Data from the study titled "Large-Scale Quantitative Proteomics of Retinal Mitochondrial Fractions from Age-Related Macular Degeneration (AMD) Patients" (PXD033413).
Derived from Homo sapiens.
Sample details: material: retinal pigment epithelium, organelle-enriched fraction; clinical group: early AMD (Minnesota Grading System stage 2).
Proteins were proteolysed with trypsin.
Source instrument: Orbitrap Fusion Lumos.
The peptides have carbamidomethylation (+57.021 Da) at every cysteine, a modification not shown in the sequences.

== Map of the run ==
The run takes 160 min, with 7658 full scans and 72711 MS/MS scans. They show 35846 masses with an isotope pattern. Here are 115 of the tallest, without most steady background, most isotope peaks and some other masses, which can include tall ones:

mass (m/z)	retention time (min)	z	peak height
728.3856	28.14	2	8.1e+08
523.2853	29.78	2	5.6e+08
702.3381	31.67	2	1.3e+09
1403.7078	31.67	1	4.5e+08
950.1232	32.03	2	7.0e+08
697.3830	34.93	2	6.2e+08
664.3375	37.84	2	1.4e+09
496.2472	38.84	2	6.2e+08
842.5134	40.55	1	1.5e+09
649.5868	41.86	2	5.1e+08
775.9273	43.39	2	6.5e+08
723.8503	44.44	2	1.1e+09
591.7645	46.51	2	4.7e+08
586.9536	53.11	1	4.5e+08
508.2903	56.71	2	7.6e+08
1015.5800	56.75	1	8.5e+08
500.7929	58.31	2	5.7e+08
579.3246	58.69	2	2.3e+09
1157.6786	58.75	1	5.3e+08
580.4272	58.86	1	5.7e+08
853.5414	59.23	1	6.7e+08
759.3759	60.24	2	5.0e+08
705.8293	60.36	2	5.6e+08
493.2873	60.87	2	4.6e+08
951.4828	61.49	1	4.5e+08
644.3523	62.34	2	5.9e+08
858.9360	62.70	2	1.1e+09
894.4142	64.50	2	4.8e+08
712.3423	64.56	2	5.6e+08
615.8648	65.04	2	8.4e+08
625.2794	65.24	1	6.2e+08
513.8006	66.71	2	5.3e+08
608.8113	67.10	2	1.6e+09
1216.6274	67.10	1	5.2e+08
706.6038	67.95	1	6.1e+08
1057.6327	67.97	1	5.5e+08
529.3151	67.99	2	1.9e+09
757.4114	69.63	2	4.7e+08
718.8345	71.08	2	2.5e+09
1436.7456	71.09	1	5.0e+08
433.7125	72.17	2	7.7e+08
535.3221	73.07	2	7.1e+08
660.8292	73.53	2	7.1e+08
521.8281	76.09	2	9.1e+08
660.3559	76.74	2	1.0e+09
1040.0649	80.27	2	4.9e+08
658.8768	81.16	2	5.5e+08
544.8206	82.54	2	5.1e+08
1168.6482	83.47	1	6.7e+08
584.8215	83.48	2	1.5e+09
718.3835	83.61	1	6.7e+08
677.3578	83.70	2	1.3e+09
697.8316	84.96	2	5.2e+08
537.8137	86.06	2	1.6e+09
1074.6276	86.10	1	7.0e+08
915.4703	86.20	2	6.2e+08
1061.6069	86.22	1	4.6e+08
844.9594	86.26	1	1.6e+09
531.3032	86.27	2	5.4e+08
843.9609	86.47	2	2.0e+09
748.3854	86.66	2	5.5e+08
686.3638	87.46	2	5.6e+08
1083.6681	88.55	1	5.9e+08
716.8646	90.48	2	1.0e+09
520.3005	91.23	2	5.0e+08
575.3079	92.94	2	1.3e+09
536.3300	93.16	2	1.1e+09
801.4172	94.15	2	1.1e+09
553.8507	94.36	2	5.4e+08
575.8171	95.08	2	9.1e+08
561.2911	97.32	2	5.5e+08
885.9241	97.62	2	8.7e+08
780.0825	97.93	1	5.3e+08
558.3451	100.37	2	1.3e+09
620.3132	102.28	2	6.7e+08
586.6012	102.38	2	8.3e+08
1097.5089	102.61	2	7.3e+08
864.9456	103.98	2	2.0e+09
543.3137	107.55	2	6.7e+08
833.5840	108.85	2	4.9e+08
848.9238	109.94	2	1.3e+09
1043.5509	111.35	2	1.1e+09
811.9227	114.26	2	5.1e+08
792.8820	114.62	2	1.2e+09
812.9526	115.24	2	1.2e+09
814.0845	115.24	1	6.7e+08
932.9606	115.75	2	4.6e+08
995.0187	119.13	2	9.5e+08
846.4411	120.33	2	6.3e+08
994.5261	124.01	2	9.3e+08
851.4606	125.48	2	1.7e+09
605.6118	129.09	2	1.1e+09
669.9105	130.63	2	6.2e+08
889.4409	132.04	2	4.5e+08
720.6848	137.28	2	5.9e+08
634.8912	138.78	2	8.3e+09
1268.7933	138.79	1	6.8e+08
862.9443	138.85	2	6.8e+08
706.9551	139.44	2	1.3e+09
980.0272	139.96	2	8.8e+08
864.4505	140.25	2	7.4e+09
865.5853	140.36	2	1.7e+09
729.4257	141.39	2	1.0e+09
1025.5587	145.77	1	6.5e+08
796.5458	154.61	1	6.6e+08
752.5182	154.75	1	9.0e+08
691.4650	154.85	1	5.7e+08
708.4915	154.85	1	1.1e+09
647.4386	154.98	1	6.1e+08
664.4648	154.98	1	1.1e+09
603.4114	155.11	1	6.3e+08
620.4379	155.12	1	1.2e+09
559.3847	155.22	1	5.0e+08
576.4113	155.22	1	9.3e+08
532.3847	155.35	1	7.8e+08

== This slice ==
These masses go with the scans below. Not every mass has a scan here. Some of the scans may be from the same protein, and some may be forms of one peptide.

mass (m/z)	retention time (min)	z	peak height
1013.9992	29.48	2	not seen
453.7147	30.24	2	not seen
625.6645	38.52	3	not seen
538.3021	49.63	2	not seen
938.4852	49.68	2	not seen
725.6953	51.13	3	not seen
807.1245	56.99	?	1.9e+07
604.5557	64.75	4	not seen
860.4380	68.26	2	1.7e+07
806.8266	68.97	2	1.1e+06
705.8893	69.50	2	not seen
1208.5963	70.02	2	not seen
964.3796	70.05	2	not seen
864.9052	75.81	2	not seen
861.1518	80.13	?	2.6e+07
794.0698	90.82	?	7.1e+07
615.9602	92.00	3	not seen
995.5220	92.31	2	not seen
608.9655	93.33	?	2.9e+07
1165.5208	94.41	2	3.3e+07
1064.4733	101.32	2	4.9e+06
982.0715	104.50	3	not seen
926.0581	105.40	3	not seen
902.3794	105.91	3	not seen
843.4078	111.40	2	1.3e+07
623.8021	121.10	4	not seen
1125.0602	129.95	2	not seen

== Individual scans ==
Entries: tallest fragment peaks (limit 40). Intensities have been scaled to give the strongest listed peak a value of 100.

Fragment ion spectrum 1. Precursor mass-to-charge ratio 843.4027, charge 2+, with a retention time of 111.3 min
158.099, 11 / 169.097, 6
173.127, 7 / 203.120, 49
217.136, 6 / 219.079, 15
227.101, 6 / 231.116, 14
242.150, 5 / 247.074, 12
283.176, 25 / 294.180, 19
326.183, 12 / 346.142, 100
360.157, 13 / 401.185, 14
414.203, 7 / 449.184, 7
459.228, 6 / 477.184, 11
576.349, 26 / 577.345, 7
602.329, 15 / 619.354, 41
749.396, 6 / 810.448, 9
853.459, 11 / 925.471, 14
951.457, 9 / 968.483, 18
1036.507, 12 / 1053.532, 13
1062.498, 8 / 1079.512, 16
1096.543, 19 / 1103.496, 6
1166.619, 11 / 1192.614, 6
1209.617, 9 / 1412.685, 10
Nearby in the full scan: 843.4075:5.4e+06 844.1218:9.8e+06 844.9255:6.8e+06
Fragment matches: 294.180: y2 +FK, 619.354: y5 +PAR[+0.9840], 853.459: y7 +SF, 968.483: y8 +D, 1096.543: y9 +Q, 1209.617: y10 +L, 231.116: b2 +MV, 346.142: b3 +D, 477.184: b4 +M, 602.329: y5-NH3, 749.396: y6-NH3, 951.457: y8-NH3, 1079.512: y9-NH3, 1192.614: y10-NH3, 203.120: a2, 449.184: a4, 169.097: int PA, 219.079: int DM-CO, 242.150: int LQ, 247.074: int DM, 326.183: int PAR[+0.9840], 360.157: int DML, 459.228: int VDML
Proposed sequence: MVDMLQDSFPAR[+0.9840]FK
How sure: strong, 85%
Other possibilities: nothing close
Protein: Retinaldehyde-binding protein 1 (RLBP1, P12271)

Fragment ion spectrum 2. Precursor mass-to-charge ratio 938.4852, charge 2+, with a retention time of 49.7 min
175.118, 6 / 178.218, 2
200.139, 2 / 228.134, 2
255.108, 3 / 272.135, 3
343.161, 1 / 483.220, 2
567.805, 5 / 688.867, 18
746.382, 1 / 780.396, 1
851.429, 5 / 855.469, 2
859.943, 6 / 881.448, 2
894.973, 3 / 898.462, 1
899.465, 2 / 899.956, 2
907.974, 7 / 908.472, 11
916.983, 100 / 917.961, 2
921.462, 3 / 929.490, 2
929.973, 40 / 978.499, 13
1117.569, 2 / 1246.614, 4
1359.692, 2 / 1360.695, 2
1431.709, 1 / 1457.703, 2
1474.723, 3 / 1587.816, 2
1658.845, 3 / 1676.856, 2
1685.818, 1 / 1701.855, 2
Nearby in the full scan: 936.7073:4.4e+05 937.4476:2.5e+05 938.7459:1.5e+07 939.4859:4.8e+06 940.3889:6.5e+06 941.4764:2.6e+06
Fragment matches: 175.118: y1 +R, 780.396: y6, 881.448: y7 +T, 978.499: y8 +P, 567.805: y9 2+ +R, 688.867: y11 2+ +IE, 746.382: y12 2+ +D, 859.943: y14 2+ +NL, 272.135: b2 +R[+0.9840]N, 898.462: b7, 1360.695: b11, 1474.723: b12 +N, 1587.816: b13 +L, 1701.855: b14 +N, 851.429: b14 2+, 1117.569: y9-NH3, 1246.614: y10-NH3, 1359.692: y11-NH3, 255.108: b2-NH3, 483.220: b4-NH3, 1457.703: b12-NH3, 929.490: prec-H2O 2+, 929.973: prec-NH3 2+, 200.139: int NL-CO, 228.134: int NL, 343.161: int NLD
Proposed sequence: R[+0.9840]NLDIERPTYTNLNR
How sure: strong, 85%
Other possibilities: nothing close
Protein: Tubulin alpha-1A chain (TUBA1A, Q71U36) (or a close relative)

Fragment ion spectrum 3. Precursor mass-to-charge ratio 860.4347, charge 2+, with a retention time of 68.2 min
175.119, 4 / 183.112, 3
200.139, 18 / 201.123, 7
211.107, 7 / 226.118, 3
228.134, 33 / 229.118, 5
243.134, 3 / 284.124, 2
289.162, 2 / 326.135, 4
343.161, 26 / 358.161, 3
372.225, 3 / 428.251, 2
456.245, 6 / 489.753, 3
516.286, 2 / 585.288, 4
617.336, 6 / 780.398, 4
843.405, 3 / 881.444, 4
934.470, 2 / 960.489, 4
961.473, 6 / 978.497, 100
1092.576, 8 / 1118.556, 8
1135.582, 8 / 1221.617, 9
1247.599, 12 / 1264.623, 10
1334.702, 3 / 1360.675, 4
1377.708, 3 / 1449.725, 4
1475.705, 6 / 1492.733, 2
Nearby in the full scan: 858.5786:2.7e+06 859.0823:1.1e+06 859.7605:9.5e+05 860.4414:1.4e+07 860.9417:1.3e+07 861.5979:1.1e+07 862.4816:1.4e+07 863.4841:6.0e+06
Against scan 2, the neutral mass is about 156.10 Da lighter. Shared peaks include that scan's y1, y6, y7 and y8. Shifted by that mass, divided by the ion's charge: that scan's y9 2+ to 489.753 (y8 2+ here).
Fragment matches: 175.119: y1 +R, 289.162: y2 +N, 516.286: y4 +NL, 617.336: y5 +T, 780.398: y6 +Y, 881.444: y7 +T, 978.497: y8 +P, 489.753: y8 2+, 1135.582: y9 +R[+0.9840], 1264.623: y10 +E, 1377.708: y11 +I, 1492.733: y12 +D, 228.134: b2 +NL, 343.161: b3 +D, 456.245: b4 +I, 585.288: b5 +E, 960.489: y8-H2O, 961.473: y8-NH3, 1118.556: y9-NH3, 1247.599: y10-NH3, 1360.675: y11-NH3, 1475.705: y12-NH3, 211.107: b2-NH3, 326.135: b3-NH3, 200.139: a2, 428.251: a4, 201.123: int LD-CO, 229.118: int LD, 243.134: int IE, 358.161: int DIE
Proposed sequence: NLDIER[+0.9840]PTYTNLNR
How sure: strong, 90%
Other possibilities: nothing close
Protein: Tubulin alpha-1A chain (TUBA1A, Q71U36) (or a close relative)

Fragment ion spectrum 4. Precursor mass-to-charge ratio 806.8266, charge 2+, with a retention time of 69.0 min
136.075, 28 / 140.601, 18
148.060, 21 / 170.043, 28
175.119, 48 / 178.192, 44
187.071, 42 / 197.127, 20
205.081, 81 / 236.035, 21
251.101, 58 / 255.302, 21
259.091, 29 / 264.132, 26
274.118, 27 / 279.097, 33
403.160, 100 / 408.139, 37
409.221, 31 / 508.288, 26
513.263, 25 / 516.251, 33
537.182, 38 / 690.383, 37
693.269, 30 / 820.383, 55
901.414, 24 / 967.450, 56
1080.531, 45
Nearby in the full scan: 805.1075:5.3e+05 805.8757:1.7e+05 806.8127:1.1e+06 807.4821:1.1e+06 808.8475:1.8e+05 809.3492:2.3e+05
Fragment matches: 148.060: y1 +E, 205.081: y2 +G, 279.097: b2 +DY, 408.139: b3 +E, 537.182: b4 +E, 693.269: b6 +VG, 187.071: y2-H2O, 251.101: a2, 136.075: imm Y
Proposed sequence: DYEEVGVDSVEGEGE
How sure: strong, 90%
Other possibilities: nothing close
Protein: Tubulin alpha-1A chain (TUBA1A, Q71U36) (or a close relative)

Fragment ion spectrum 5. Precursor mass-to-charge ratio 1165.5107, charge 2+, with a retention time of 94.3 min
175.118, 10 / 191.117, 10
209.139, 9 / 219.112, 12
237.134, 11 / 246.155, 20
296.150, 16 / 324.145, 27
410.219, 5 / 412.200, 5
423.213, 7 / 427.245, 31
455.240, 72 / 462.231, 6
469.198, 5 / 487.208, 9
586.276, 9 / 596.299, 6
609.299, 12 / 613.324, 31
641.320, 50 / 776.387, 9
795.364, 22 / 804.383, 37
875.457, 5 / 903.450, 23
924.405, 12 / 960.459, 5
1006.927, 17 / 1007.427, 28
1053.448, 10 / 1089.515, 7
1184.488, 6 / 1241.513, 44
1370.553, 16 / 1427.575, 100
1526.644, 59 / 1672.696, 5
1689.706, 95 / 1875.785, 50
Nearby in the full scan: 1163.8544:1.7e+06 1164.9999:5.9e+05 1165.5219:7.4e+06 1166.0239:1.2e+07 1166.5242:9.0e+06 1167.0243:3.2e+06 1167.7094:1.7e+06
Fragment matches: 175.118: y1 +R, 246.155: y2 +A, 462.231: y4 +SE, 609.299: y5 +F, 795.364: y7 +GE, 924.405: y8 +E, 1053.448: y9 +E, 1184.488: y10 +M, 1241.513: y11 +G, 1370.553: y12 +E, 1427.575: y13 +G, 1526.644: y14 +V, 1689.706: y15 +Y, 1875.785: y16 +W, 1006.927: y17 2+ +H, 219.112: b2 +AF, 455.240: b4 +VH, 641.320: b5 +W, 804.383: b6 +Y, 903.450: b7 +V, 1089.515: b9 +GE, 191.117: a2, 427.245: a4, 613.324: a5, 776.387: a6, 875.457: a7, 209.139: int VH-CO, 237.134: int VH, 296.150: int HW-CO, 324.145: int HW, 423.213: int VHW, 487.208: int HWY, 586.276: int VHWY, 1007.427: y17 2+ isotope
Proposed sequence: AFVHWYVGEGMEEGEFSEAR
How sure: very strong, 99%
Other possibilities: nothing close
Protein: Tubulin alpha-1A chain (TUBA1A, Q71U36) (or a close relative)

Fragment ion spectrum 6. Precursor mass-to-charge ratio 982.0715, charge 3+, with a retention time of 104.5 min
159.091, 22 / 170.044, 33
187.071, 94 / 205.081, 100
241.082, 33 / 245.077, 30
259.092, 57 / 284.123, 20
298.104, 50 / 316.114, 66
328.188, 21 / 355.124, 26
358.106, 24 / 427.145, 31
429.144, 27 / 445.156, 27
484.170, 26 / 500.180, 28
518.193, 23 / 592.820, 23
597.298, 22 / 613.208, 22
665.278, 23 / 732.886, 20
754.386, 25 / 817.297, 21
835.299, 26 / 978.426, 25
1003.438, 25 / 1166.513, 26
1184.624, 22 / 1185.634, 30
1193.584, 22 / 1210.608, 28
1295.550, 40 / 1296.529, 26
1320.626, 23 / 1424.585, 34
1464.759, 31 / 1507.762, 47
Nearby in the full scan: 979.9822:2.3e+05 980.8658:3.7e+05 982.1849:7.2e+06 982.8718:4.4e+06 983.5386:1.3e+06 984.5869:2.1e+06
Fragment matches: 205.081: y2 +GE, 835.299: y8, 245.077: b2 +ED, 518.193: b5 +MAA, 1003.438: b9, 1166.513: b10 +Y, 1295.550: b11 +E, 1424.585: b12 +E, 187.071: y2-H2O, 316.114: y3-H2O, 445.156: y4-H2O, 817.297: y8-H2O, 358.106: b3-H2O, 429.144: b4-H2O, 500.180: b5-H2O, 241.082: int EE-H2O, 259.092: int EE
Proposed sequence: EDMAALEKDYEEVGVDSVEGEGEEEGE
How sure: strong, 90%
Other possibilities: nothing close
Protein: Tubulin alpha-1A chain (TUBA1A, Q71U36) (or a close relative)

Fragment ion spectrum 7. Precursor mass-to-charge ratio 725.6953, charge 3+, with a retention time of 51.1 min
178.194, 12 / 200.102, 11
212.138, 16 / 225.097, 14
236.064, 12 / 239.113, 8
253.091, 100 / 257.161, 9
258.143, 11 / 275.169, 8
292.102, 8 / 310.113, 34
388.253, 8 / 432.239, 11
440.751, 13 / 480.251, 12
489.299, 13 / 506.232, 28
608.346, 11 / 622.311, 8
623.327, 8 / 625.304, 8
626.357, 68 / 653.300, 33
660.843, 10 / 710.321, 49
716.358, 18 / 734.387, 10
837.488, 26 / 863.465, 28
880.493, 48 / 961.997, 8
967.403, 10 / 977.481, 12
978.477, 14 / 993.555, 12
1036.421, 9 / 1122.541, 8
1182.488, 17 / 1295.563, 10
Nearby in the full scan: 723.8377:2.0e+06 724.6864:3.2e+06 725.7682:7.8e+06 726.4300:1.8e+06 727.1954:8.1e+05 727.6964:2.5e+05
Fragment matches: 880.493: y7, 440.751: y7 2+, 961.997: y17 2+, 253.091: b2 +DH, 310.113: b3 +G, 506.232: b5 +PV, 653.300: b6 +F, 710.321: b7 +G, 967.403: b9 +PC, 1182.488: b11 +SQ, 1295.563: b12 +L, 258.143: y2-H2O, 863.465: y7-NH3, 432.239: y7-NH3 2+, 292.102: b3-H2O, 1036.421: b10-H2O, 225.097: a2, 625.304: a6, 239.113: int HT, 734.387: int PRHTLQ[+0.9840]
Proposed sequence: DHGPVFGPCSQLPRHTLQ[+0.9840]K
How sure: moderate, 65%
Other possibilities: DHGPVFGPCSQ[+0.9840]LPRHTLQK - very weak, 25%
Protein: Retinaldehyde-binding protein 1 (RLBP1, P12271)

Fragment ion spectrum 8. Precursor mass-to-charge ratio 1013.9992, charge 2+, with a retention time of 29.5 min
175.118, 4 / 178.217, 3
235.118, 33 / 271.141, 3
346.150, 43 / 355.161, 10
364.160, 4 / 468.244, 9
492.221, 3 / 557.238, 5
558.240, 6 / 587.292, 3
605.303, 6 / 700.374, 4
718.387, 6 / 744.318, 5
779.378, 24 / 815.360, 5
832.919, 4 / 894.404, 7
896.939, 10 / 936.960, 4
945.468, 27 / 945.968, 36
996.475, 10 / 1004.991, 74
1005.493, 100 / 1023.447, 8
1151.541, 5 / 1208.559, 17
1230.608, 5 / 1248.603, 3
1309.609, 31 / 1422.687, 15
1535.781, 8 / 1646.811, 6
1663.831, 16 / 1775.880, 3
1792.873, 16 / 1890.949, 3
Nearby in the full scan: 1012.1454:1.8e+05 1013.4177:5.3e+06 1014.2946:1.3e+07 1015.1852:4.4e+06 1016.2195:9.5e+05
Fragment matches: 175.118: y1 +R, 779.378: y7, 894.404: y8 +D, 1023.447: y9 +E, 1151.541: y10 +K, 1208.559: y11 +G, 1309.609: y12 +T, 1422.687: y13 +I, 1535.781: y14 +L, 1663.831: y15 +Q, 1792.873: y16 +E, 896.939: y16 2+, 945.468: y17 2+ +P, 235.118: b2 +HP, 364.160: b3 +E, 492.221: b4 +Q, 605.303: b5 +L, 718.387: b6 +I, 1646.811: y15-NH3, 936.960: y17-NH3 2+, 346.150: b3-H2O, 587.292: b5-H2O, 700.374: b6-H2O, 1230.608: b11-H2O, 1004.991: prec-H2O 2+, 1005.493: prec-NH3 2+, 355.161: int PEQ, 468.244: int PEQL, 945.968: y17 2+ isotope
Proposed sequence: HPEQLITGKEDAANNYAR
How sure: very strong, 99%
Other possibilities: nothing close
Protein: Tubulin alpha-1A chain (TUBA1A, Q71U36) (or a close relative)

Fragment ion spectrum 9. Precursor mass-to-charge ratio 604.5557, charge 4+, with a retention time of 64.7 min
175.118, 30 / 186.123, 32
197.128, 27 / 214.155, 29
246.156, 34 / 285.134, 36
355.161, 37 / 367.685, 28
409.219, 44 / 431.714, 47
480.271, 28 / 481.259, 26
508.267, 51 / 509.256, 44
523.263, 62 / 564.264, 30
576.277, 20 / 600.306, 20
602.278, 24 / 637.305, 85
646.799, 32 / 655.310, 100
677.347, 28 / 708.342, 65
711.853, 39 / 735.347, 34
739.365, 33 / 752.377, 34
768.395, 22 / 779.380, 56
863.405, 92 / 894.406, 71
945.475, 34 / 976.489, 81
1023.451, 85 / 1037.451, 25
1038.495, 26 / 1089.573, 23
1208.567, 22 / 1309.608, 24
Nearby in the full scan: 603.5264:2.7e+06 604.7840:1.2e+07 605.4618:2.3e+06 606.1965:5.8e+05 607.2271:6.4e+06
Compared with scan 8, this peptide measures about 388.21 Da heavier. Shared peaks include that scan's y1, y7, y8, y9, y11, y12 and y17 2+. Shifted by that mass: scan 8's b3 to 752.377 (b6 here).
Fragment matches: 175.118: y1 +R, 246.156: y2 +A, 409.219: y3 +Y, 523.263: y4 +N, 637.305: y5 +N, 708.342: y6 +A, 779.380: y7 +A, 894.406: y8 +D, 1023.451: y9 +E, 576.277: y10 2+ +K, 1208.567: y11 +G, 1309.608: y12 +T, 655.310: y12 2+, 711.853: y13 2+ +I, 768.395: y14 2+ +L, 945.475: y17 2+ +PEQ, 752.377: b6, 646.799: y12-NH3 2+, 508.267: b4-H2O, 509.256: b4-NH3, 735.347: b6-NH3, 367.685: b6-H2O 2+, 863.405: b7-NH3, 431.714: b7-H2O 2+, 976.489: b8-NH3, 1089.573: b9-NH3, 214.155: a2, 600.306: prec-NH3 4+, 186.123: int GK, 285.134: int FH, 355.161: int PEQ
Proposed sequence: QLFHPEQLITGKEDAANNYAR
How sure: very strong, 99%
Other possibilities: nothing close
Protein: Tubulin alpha-1A chain (TUBA1A, Q71U36) (or a close relative)

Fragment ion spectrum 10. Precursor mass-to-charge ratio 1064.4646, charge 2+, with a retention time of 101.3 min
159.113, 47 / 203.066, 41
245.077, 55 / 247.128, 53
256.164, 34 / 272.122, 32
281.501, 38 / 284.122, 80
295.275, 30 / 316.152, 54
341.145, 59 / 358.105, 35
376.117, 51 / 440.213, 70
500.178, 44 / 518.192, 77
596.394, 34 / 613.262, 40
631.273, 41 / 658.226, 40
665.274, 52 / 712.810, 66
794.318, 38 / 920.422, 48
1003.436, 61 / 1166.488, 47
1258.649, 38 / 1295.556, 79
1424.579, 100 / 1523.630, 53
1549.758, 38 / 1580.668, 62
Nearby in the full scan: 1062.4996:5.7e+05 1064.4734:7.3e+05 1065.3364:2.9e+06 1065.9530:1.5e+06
Compared with scan 6, the neutral mass is about 816.28 Da lighter. Shared peaks include scan 6's b2, b5, b9, b10, b11 and b12.
Fragment matches: 247.128: y2 +VE, 245.077: b2 +ED, 376.117: b3 +M, 518.192: b5 +AA, 631.273: b6 +L, 1003.436: b9 +EKD, 1166.488: b10 +Y, 1295.556: b11 +E, 1424.579: b12 +E, 712.810: b12 2+, 1523.630: b13 +V, 1580.668: b14 +G, 316.152: y3-H2O, 358.105: b3-H2O, 500.178: b5-H2O, 613.262: b6-H2O, 203.066: int DS, 256.164: int AAL, 272.122: int GVD
Proposed sequence: EDMAALEKDYEEVGVDSVE
How sure: very strong, 99%
Other possibilities: nothing close
Protein: Tubulin alpha-1A chain (TUBA1A, Q71U36) (or a close relative)

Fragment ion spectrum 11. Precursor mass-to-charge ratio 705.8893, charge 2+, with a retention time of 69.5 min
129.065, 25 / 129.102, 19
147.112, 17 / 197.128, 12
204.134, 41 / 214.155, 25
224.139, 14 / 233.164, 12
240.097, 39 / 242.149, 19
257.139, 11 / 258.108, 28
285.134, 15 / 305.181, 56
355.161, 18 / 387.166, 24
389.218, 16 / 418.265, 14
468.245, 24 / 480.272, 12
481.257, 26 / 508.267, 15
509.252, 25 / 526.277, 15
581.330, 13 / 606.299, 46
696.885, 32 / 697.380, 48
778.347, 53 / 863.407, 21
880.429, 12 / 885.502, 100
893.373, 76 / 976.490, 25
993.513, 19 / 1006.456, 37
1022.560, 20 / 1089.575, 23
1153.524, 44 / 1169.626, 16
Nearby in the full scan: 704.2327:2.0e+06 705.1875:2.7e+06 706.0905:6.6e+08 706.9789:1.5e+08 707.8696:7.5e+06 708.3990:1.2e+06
Fragment matches: 147.112: y1 +K, 204.134: y2 +G, 305.181: y3 +T, 418.265: y4 +I, 885.502: y8, 1022.560: y9 +H, 1169.626: y10 +F, 242.149: b2 +QL, 389.218: b3 +F, 526.277: b4 +H, 880.429: b7 +PEQ, 993.513: b8 +L, 129.102: y1-H2O, 224.139: b2-H2O, 508.267: b4-H2O, 509.252: b4-NH3, 606.299: b5-NH3, 863.407: b7-NH3, 976.490: b8-NH3, 1089.575: b9-NH3, 214.155: a2, 696.885: prec-H2O 2+, 697.380: prec-NH3 2+, 257.139: int FH-CO, 285.134: int FH, 355.161: int PEQ, 468.245: int PEQL, 581.330: int PEQLI
Proposed sequence: QLFHPEQLITGK
How sure: strong, 85%
Other possibilities: QIFHPEQLITGK - very weak, 15%
The I/L forms fit the peaks equally well.
Protein: Tubulin alpha-1A chain (TUBA1A, Q71U36) (or a close relative)
Apparently also in the isolation window: EQFLDGDGWTSR (2+), giving 258.108: b2, 778.347: y7, 893.373: y8, 1006.456: y9, 1153.524: y10

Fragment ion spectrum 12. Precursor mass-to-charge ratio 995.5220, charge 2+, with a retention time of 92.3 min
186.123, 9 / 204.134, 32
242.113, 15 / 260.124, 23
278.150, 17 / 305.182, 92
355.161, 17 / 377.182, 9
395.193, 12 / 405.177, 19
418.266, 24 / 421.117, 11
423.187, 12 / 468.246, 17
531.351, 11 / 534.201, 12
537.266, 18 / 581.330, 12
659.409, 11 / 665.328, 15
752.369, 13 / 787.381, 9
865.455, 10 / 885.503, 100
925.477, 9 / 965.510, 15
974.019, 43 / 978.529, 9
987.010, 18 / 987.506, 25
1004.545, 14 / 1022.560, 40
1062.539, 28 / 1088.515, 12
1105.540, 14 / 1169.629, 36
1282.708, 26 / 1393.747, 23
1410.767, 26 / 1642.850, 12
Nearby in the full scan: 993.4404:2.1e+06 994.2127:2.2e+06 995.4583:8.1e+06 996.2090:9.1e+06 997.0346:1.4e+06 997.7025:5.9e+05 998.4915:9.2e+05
Against scan 11, this peptide measures about 579.27 Da heavier. Shared peaks include that scan's y2, y3, y4, y8, y9 and y10. Shifted by that mass: scan 11's b4 to 1105.540 (b9 here).
Fragment matches: 204.134: y2 +GK, 305.182: y3 +T, 418.266: y4 +I, 531.351: y5 +L, 659.409: y6 +Q, 885.503: y8 +PE, 1022.560: y9 +H, 1169.629: y10 +F, 1282.708: y11 +L, 1410.767: y12 +Q, 260.124: b3 +TGT, 423.187: b4 +Y, 1105.540: b9, 186.123: y2-H2O, 1004.545: y9-H2O, 1393.747: y12-NH3, 242.113: b3-H2O, 405.177: b4-H2O, 1088.515: b9-NH3, 395.193: a4, 987.010: prec-NH3 2+, 355.161: int PEQ, 468.246: int PEQL, 581.330: int PEQLI, 987.506: prec-NH3 2+ isotope
Proposed sequence: TGTYR[+0.9840]QLFHPEQLITGK
How sure: strong, 90%
Other possibilities: nothing close
Protein: Tubulin alpha-1A chain (TUBA1A, Q71U36) (or a close relative)

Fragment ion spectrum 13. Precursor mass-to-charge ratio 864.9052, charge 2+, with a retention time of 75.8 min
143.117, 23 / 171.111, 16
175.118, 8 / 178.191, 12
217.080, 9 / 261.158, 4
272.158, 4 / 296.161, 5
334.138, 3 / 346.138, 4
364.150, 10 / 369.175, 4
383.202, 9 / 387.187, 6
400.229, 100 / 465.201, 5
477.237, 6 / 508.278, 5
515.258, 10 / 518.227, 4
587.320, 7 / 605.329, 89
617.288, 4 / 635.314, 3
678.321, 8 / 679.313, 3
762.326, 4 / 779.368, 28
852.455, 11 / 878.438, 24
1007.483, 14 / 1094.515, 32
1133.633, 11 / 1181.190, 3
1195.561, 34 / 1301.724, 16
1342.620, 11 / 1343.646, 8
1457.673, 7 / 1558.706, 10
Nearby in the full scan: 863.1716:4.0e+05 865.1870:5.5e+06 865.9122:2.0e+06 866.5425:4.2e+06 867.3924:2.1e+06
Fragment matches: 175.118: y1 +R, 400.229: y4 +PAG, 515.258: y5 +D, 678.321: y6 +Y, 779.368: y7 +T, 878.438: y8 +V, 1007.483: y9 +E, 1094.515: y10 +S, 1195.561: y11 +T, 1342.620: y12 +F, 1457.673: y13 +D, 1558.706: y14 +T, 171.111: b2 +AV, 272.158: b3 +T, 387.187: b4 +D, 635.314: b6 +FT, 383.202: y4-NH3, 369.175: b4-H2O, 617.288: b6-H2O, 143.117: a2, 217.080: int TD, 346.138: int TDF-H2O, 364.150: int TDF, 465.201: int TDFT
Proposed sequence: AVTDFTSEVTYDPAGR
How sure: very strong, 99%
Other possibilities: nothing close
Protein: Tryptophan--tRNA ligase, mitochondrial (WARS2, Q9UGM6)

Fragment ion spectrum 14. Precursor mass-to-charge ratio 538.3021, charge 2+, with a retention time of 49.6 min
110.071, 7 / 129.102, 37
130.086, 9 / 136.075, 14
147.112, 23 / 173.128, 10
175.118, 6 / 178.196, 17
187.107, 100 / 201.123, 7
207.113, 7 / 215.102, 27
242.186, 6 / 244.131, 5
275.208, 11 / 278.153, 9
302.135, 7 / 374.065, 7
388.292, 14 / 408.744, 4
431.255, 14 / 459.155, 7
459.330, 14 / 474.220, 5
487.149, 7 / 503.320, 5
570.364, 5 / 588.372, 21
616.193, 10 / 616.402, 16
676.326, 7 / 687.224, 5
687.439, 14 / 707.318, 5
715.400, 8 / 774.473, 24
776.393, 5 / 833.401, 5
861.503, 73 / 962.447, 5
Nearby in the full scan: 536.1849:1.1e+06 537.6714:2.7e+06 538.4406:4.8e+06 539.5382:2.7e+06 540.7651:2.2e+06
Fragment matches: 147.112: y1 +K, 388.292: y3 +KL, 503.320: y4 +D, 616.402: y5 +L, 687.439: y6 +A, 774.473: y7 +S, 861.503: y8 +S, 431.255: y8 2+, 215.102: b2 +DV, 302.135: b3 +S, 129.102: y1-H2O, 130.086: y1-NH3, 242.186: y2-H2O, 187.107: a2, 244.131: int DK
Proposed sequence: DVSSALDKLK
How sure: very strong, 99%
Other possibilities: nothing close
Protein: Apolipoprotein C-I (APOC1, P02654)

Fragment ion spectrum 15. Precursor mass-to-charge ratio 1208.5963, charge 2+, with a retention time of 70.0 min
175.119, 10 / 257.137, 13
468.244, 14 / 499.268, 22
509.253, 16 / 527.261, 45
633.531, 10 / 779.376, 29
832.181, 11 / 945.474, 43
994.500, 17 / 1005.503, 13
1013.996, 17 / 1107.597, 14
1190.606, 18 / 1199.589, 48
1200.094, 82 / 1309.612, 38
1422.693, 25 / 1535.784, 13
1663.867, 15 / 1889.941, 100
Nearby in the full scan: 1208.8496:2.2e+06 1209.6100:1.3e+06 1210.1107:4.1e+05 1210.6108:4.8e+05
Compared with scan 9, this peptide measures about 0.98 Da heavier. The peaks in common include scan 9's y1, y7, y12 and y17 2+.
Fragment matches: 175.119: y1 +R, 779.376: y7, 1309.612: y12, 1422.693: y13 +I, 1535.784: y14 +L, 1663.867: y15 +Q, 1889.941: y17 +PE, 945.474: y17 2+, 1013.996: y18 2+ +H, 527.261: b4, 994.500: b8, 1107.597: b9 +I, 1005.503: y18-NH3 2+, 509.253: b4-H2O, 1190.606: b10-H2O, 499.268: a4, 1199.589: prec-H2O 2+, 1200.094: prec-NH3 2+, 468.244: int PEQL
Proposed sequence: Q[+0.9840]LFHPEQLITGKEDAANNYAR
How sure: strong, 90%
Other possibilities: nothing close
Protein: Tubulin alpha-1A chain (TUBA1A, Q71U36) (or a close relative)

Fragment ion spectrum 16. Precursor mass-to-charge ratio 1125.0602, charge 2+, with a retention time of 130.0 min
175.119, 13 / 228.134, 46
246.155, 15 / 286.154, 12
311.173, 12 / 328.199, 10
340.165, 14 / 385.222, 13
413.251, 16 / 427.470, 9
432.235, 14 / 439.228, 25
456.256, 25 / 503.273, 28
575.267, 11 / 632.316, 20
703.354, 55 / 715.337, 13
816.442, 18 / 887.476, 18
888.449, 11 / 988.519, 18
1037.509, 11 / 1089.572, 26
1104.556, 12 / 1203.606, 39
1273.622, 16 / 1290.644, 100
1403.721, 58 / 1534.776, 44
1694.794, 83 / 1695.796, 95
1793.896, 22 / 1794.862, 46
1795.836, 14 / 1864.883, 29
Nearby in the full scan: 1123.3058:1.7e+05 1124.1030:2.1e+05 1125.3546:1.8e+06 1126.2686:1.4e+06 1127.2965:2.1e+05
Fragment matches: 175.119: y1 +R, 246.155: y2 +A, 432.235: y3 +W, 503.273: y4 +A, 632.316: y5 +E, 703.354: y6 +A, 816.442: y7 +I, 887.476: y8 +A, 988.519: y9 +T, 1089.572: y10 +T, 1203.606: y11 +N, 1290.644: y12 +S, 1403.721: y13 +L, 1534.776: y14 +M, 1694.794: y15 +C, 1793.896: y16 +V, 1864.883: y17 +A, 385.222: b3 +VQ[+0.9840]R, 456.256: b4 +A, 1273.622: y12-NH3, 439.228: b4-NH3, 1695.796: y15 isotope
Proposed sequence: VQ[+0.9840]RAVCMLSNTTAIAEAWAR
How sure: strong, 90%
Other possibilities: nothing close
Protein: Tubulin alpha-1A chain (TUBA1A, Q71U36) (or a close relative)

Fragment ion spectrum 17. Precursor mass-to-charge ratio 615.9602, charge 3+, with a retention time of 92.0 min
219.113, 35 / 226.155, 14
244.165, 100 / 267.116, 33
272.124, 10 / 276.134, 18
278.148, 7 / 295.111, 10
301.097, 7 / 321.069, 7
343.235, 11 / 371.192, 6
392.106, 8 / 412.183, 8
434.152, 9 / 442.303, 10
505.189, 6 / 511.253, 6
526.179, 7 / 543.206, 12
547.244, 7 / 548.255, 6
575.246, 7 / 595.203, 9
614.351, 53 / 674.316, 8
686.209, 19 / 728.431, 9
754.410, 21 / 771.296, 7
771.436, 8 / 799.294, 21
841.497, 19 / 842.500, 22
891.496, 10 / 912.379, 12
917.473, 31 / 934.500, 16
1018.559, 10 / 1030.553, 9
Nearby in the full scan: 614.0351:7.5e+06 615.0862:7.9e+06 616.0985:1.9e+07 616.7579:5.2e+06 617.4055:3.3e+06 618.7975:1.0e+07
Fragment matches: 244.165: y2 +PK, 343.235: y3 +V, 442.303: y4 +V, 614.351: y6 +GD, 771.436: y7 +R[+0.9840], 934.500: y8 +Y, 295.111: b2 +YM, 526.179: b4 +AC, 686.209: b5 +C, 799.294: b6 +L, 912.379: b7 +L, 226.155: y2-H2O, 754.410: y7-NH3, 917.473: y8-NH3, 1030.553: y9-NH3, 267.116: a2, 771.296: a6, 272.124: int GDV, 321.069: int CC, 371.192: int GDVV, 392.106: int ACC, 434.152: int CCL, 505.189: int ACCL
Proposed sequence: YMACCLLYR[+0.9840]GDVVPK
How sure: strong, 90%
Other possibilities: nothing close
Protein: Tubulin alpha-1A chain (TUBA1A, Q71U36) (or a close relative)

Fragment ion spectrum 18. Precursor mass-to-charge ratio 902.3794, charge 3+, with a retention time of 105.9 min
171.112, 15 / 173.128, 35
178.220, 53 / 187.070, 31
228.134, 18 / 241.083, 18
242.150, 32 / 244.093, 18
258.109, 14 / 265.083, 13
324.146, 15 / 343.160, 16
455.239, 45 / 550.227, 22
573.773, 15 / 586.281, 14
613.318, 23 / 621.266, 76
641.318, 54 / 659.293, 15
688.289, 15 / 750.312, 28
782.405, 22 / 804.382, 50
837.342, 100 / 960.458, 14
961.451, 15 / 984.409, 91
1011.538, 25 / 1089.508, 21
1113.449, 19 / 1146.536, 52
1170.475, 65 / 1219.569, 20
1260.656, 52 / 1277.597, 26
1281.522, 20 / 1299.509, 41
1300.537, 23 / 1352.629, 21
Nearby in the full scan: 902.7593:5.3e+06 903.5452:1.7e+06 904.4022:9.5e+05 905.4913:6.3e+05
Against scan 5, the neutral mass is about 375.11 Da heavier. Shared peaks include scan 5's b4, b5, b6 and b9. Moved by the same mass: that scan's y1 to 550.227 (y4 here), y2 to 621.266 (y5 here), y4 to 837.342 (y7 here), y5 to 984.409 (y8 here), y7 to 1170.475 (y10 here).
Fragment matches: 265.083: y2 +DM, 550.227: y4 +RE, 621.266: y5 +A, 750.312: y6 +E, 837.342: y7 +S, 984.409: y8 +F, 1113.449: y9 +E, 1170.475: y10 +G, 1299.509: y11 +E, 455.239: b4, 641.318: b5 +W, 804.382: b6 +Y, 960.458: b8 +VG, 1089.508: b9 +E, 1146.536: b10 +G, 573.773: b10 2+, 1281.522: y11-H2O, 187.070: int GE, 244.093: int GEG, 324.146: int HW, 343.160: int VGEG, 586.281: int VHWY
Proposed sequence: AFVHWYVGEGMEEGEFSEAREDM
How sure: very strong, 99%
Other possibilities: nothing close
Protein: Tubulin alpha-1A chain (TUBA1A, Q71U36) (or a close relative)

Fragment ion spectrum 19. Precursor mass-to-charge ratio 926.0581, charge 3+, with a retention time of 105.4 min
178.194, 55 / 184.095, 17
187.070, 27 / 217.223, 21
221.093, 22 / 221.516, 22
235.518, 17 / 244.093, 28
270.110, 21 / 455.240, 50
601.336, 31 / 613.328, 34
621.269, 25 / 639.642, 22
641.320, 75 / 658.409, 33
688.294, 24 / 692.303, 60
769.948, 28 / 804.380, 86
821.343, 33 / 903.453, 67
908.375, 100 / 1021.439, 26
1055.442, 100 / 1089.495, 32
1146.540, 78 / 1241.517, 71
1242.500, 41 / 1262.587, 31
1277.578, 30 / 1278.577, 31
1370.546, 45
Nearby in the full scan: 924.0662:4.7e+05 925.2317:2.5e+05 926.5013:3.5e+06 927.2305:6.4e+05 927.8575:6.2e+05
Relative to scan 18, the neutral mass is about 71.04 Da heavier. The peaks in common include scan 18's b4, b5, b6, b9 and b10. Moved by the same mass: scan 18's y4 to 621.269 (y5 here), y5 to 692.303 (y6 here), y6 to 821.343 (y7 here), y7 to 908.375 (y8 here), y8 to 1055.442 (y9 here).
Fragment matches: 221.093: y2 +MA, 621.269: y5 +RED, 692.303: y6 +A, 821.343: y7 +E, 908.375: y8 +S, 1055.442: y9 +F, 1241.517: y11 +GE, 1370.546: y12 +E, 455.240: b4, 641.320: b5 +W, 804.380: b6 +Y, 903.453: b7 +V, 1089.495: b9 +GE, 1146.540: b10 +G, 1277.578: b11 +M, 613.328: a5, 187.070: int GE, 244.093: int GEG, 1278.577: b11 isotope
Proposed sequence: AFVHWYVGEGMEEGEFSEAREDMA
How sure: very strong, 99%
Other possibilities: nothing close
Protein: Tubulin alpha-1A chain (TUBA1A, Q71U36) (or a close relative)

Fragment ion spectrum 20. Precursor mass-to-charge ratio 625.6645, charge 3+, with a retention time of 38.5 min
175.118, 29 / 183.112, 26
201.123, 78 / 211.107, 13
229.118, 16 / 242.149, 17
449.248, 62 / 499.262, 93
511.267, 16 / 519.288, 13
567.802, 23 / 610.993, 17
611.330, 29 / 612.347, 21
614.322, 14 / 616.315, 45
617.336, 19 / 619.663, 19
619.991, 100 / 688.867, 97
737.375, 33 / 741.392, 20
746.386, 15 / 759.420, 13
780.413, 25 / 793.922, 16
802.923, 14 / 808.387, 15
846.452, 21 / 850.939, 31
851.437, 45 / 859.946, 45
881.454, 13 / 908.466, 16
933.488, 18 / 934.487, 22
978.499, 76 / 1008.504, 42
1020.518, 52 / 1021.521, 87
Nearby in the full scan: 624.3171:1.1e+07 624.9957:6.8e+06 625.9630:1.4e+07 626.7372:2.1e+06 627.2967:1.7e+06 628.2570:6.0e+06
Against scan 2, this peptide measures about 0.98 Da lighter. Shared peaks include that scan's y1, y7, y8, y9 2+, y11 2+, y12 2+ and y14 2+. Moved by the same mass, divided by the ion's charge: scan 2's b14 2+ to 850.939.
Fragment matches: 175.118: y1 +R, 617.336: y5, 881.454: y7 +TY, 978.499: y8 +P, 567.802: y9 2+ +R, 688.867: y11 2+ +IE, 746.386: y12 2+ +D, 802.923: y13 2+ +L, 859.946: y14 2+ +N, 499.262: b4, 612.347: b5 +I, 741.392: b6 +E, 449.248: b7 2+ +R, 737.375: b12 2+, 793.922: b13 2+ +L, 850.939: b14 2+ +N, 851.437: y14-NH3 2+, 619.663: prec-H2O 3+, 619.991: prec-NH3 3+, 201.123: int LD-CO, 229.118: int LD
Proposed sequence: RNLDIERPTYTNLNR
How sure: very strong, 99%
Other possibilities: nothing close
Protein: Tubulin alpha-1A chain (TUBA1A, Q71U36) (or a close relative)

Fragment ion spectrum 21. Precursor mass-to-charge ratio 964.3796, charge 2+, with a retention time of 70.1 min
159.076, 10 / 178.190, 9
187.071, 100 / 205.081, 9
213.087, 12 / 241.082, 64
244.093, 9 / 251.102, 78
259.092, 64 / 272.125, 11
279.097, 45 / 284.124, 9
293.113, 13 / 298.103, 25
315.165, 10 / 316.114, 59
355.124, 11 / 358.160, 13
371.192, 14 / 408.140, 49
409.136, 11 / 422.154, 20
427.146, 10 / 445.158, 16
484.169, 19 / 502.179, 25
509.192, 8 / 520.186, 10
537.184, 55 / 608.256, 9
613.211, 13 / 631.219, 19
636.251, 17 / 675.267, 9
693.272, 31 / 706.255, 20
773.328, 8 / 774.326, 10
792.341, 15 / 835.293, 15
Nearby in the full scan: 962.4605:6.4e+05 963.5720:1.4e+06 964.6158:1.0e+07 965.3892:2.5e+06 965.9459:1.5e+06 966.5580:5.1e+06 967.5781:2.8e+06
Against scan 4, this peptide measures about 315.11 Da heavier. Recurring here: scan 4's b2, b3, b4 and b6. Shifted by that mass: that scan's y2 to 520.186 (y5 here).
Fragment matches: 205.081: y2 +EG, 520.186: y5 +GEE, 706.255: y7 +GE, 835.293: y8 +E, 279.097: b2 +DY, 408.140: b3 +E, 537.184: b4 +E, 636.251: b5 +V, 693.272: b6 +G, 792.341: b7 +V, 187.071: y2-H2O, 316.114: y3-H2O, 445.158: y4-H2O, 502.179: y5-H2O, 631.219: y6-H2O, 675.267: b6-H2O, 774.326: b7-H2O, 251.102: a2, 608.256: a5, 241.082: int EE-H2O, 244.093: int GEG, 259.092: int EE, 272.125: int GVD, 293.113: int YE, 358.160: int EEV, 371.192: int VGVD, 422.154: int YEE
Proposed sequence: DYEEVGVDSVEGEGEEEG
How sure: very strong, 99%
Other possibilities: nothing close
Protein: Tubulin alpha-1A chain (TUBA1A, Q71U36) (or a close relative)

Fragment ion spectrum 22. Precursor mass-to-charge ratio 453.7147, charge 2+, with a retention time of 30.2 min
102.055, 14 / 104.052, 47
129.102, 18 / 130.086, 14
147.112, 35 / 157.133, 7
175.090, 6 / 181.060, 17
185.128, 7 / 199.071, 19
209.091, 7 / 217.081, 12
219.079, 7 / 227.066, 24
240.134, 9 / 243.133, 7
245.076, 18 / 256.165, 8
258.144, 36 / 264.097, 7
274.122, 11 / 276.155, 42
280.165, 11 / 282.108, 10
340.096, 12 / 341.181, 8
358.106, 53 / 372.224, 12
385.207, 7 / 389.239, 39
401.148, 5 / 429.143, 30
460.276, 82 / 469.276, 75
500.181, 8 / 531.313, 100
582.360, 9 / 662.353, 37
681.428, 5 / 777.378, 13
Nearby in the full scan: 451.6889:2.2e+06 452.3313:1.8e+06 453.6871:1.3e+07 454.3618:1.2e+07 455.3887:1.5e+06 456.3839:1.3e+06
Fragment matches: 147.112: y1 +K, 276.155: y2 +E, 389.239: y3 +L, 460.276: y4 +A, 531.313: y5 +A, 662.353: y6 +M, 777.378: y7 +D, 245.076: b2 +ED, 129.102: y1-H2O, 130.086: y1-NH3, 258.144: y2-H2O, 227.066: b2-H2O, 358.106: b3-H2O, 429.143: b4-H2O, 500.181: b5-H2O, 102.055: a1, 217.081: a2, 157.133: int AL-CO, 185.128: int AL, 243.133: int LE, 256.165: int AAL, 274.122: int MAA, 385.207: int AALE, 104.052: imm M
Proposed sequence: EDMAALEK
How sure: very strong, 99%
Other possibilities: nothing close
Protein: Tubulin alpha-1A chain (TUBA1A, Q71U36) (or a close relative)
Apparently also in the isolation window: EPVLPPQK (2+), giving 372.224: y3, 469.276: y4, 582.360: y5, 681.428: y6

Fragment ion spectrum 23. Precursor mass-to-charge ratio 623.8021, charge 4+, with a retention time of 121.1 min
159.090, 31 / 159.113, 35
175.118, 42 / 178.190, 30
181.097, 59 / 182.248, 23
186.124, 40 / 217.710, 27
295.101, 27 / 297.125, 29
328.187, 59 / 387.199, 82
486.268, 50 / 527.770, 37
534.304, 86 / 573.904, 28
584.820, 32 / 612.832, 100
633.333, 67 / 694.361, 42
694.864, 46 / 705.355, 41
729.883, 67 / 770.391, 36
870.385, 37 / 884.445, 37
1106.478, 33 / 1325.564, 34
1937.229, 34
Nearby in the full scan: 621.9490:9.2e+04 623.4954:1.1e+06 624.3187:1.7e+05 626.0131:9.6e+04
Fragment matches: no assignments
Proposed sequence: no confident match
A peptide near this m/z would explain some peaks: YCGKPYTYAYGLGLNHFVPDR (4+), giving 175.118: y1, 387.199: y3, 486.268: y4, 633.333: y5, 770.391: y6, 870.385: b7

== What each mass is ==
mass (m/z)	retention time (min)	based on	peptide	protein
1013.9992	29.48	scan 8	HPEQLITGKEDAANNYAR	TUBA1A (or a close relative)
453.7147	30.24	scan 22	EDMAALEK	TUBA1A (or a close relative)
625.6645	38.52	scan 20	RNLDIERPTYTNLNR	TUBA1A (or a close relative)
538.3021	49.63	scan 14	DVSSALDKLK	APOC1
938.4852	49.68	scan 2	R[+0.9840]NLDIERPTYTNLNR	TUBA1A (or a close relative)
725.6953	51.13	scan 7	DHGPVFGPCSQLPRHTLQ[+0.9840]K (uncertain)	RLBP1
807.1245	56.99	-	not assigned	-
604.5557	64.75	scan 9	QLFHPEQLITGKEDAANNYAR	TUBA1A (or a close relative)
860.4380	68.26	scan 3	NLDIER[+0.9840]PTYTNLNR	TUBA1A (or a close relative)
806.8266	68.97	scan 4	DYEEVGVDSVEGEGE	TUBA1A (or a close relative)
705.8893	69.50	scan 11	QLFHPEQLITGK	TUBA1A (or a close relative)
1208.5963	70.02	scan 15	Q[+0.9840]LFHPEQLITGKEDAANNYAR	TUBA1A (or a close relative)
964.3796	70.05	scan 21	DYEEVGVDSVEGEGEEEG	TUBA1A (or a close relative)
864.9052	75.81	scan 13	AVTDFTSEVTYDPAGR	WARS2
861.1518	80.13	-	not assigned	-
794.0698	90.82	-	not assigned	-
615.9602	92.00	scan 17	YMACCLLYR[+0.9840]GDVVPK	TUBA1A (or a close relative)
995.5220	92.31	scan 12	TGTYR[+0.9840]QLFHPEQLITGK	TUBA1A (or a close relative)
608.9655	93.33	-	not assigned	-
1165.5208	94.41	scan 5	AFVHWYVGEGMEEGEFSEAR	TUBA1A (or a close relative)
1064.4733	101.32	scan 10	EDMAALEKDYEEVGVDSVE	TUBA1A (or a close relative)
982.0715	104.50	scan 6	EDMAALEKDYEEVGVDSVEGEGEEEGE	TUBA1A (or a close relative)
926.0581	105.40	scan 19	AFVHWYVGEGMEEGEFSEAREDMA	TUBA1A (or a close relative)
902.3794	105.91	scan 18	AFVHWYVGEGMEEGEFSEAREDM	TUBA1A (or a close relative)
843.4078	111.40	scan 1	MVDMLQDSFPAR[+0.9840]FK	RLBP1
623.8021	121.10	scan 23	not assigned	-
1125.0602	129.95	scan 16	VQ[+0.9840]RAVCMLSNTTAIAEAWAR	TUBA1A (or a close relative)

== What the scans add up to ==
- Scans 1 and 7: 2 peptides of Retinaldehyde-binding protein 1 (RLBP1, P12271). These scans cover residues 29-47 and 223-236 of its 317 residues.
- Scans 2, 3, 4, 5, 6, 8, 9, 10, 11, 12, 15, 16, 17, 18, 19, 20, 21 and 22: 16 peptides of Tubulin alpha-1A chain (TUBA1A, Q71U36). These scans cover residues 80-105, 215-229, 312-326, 371-390 and 403-449 of its 451 residues. Each could also come from a close relative.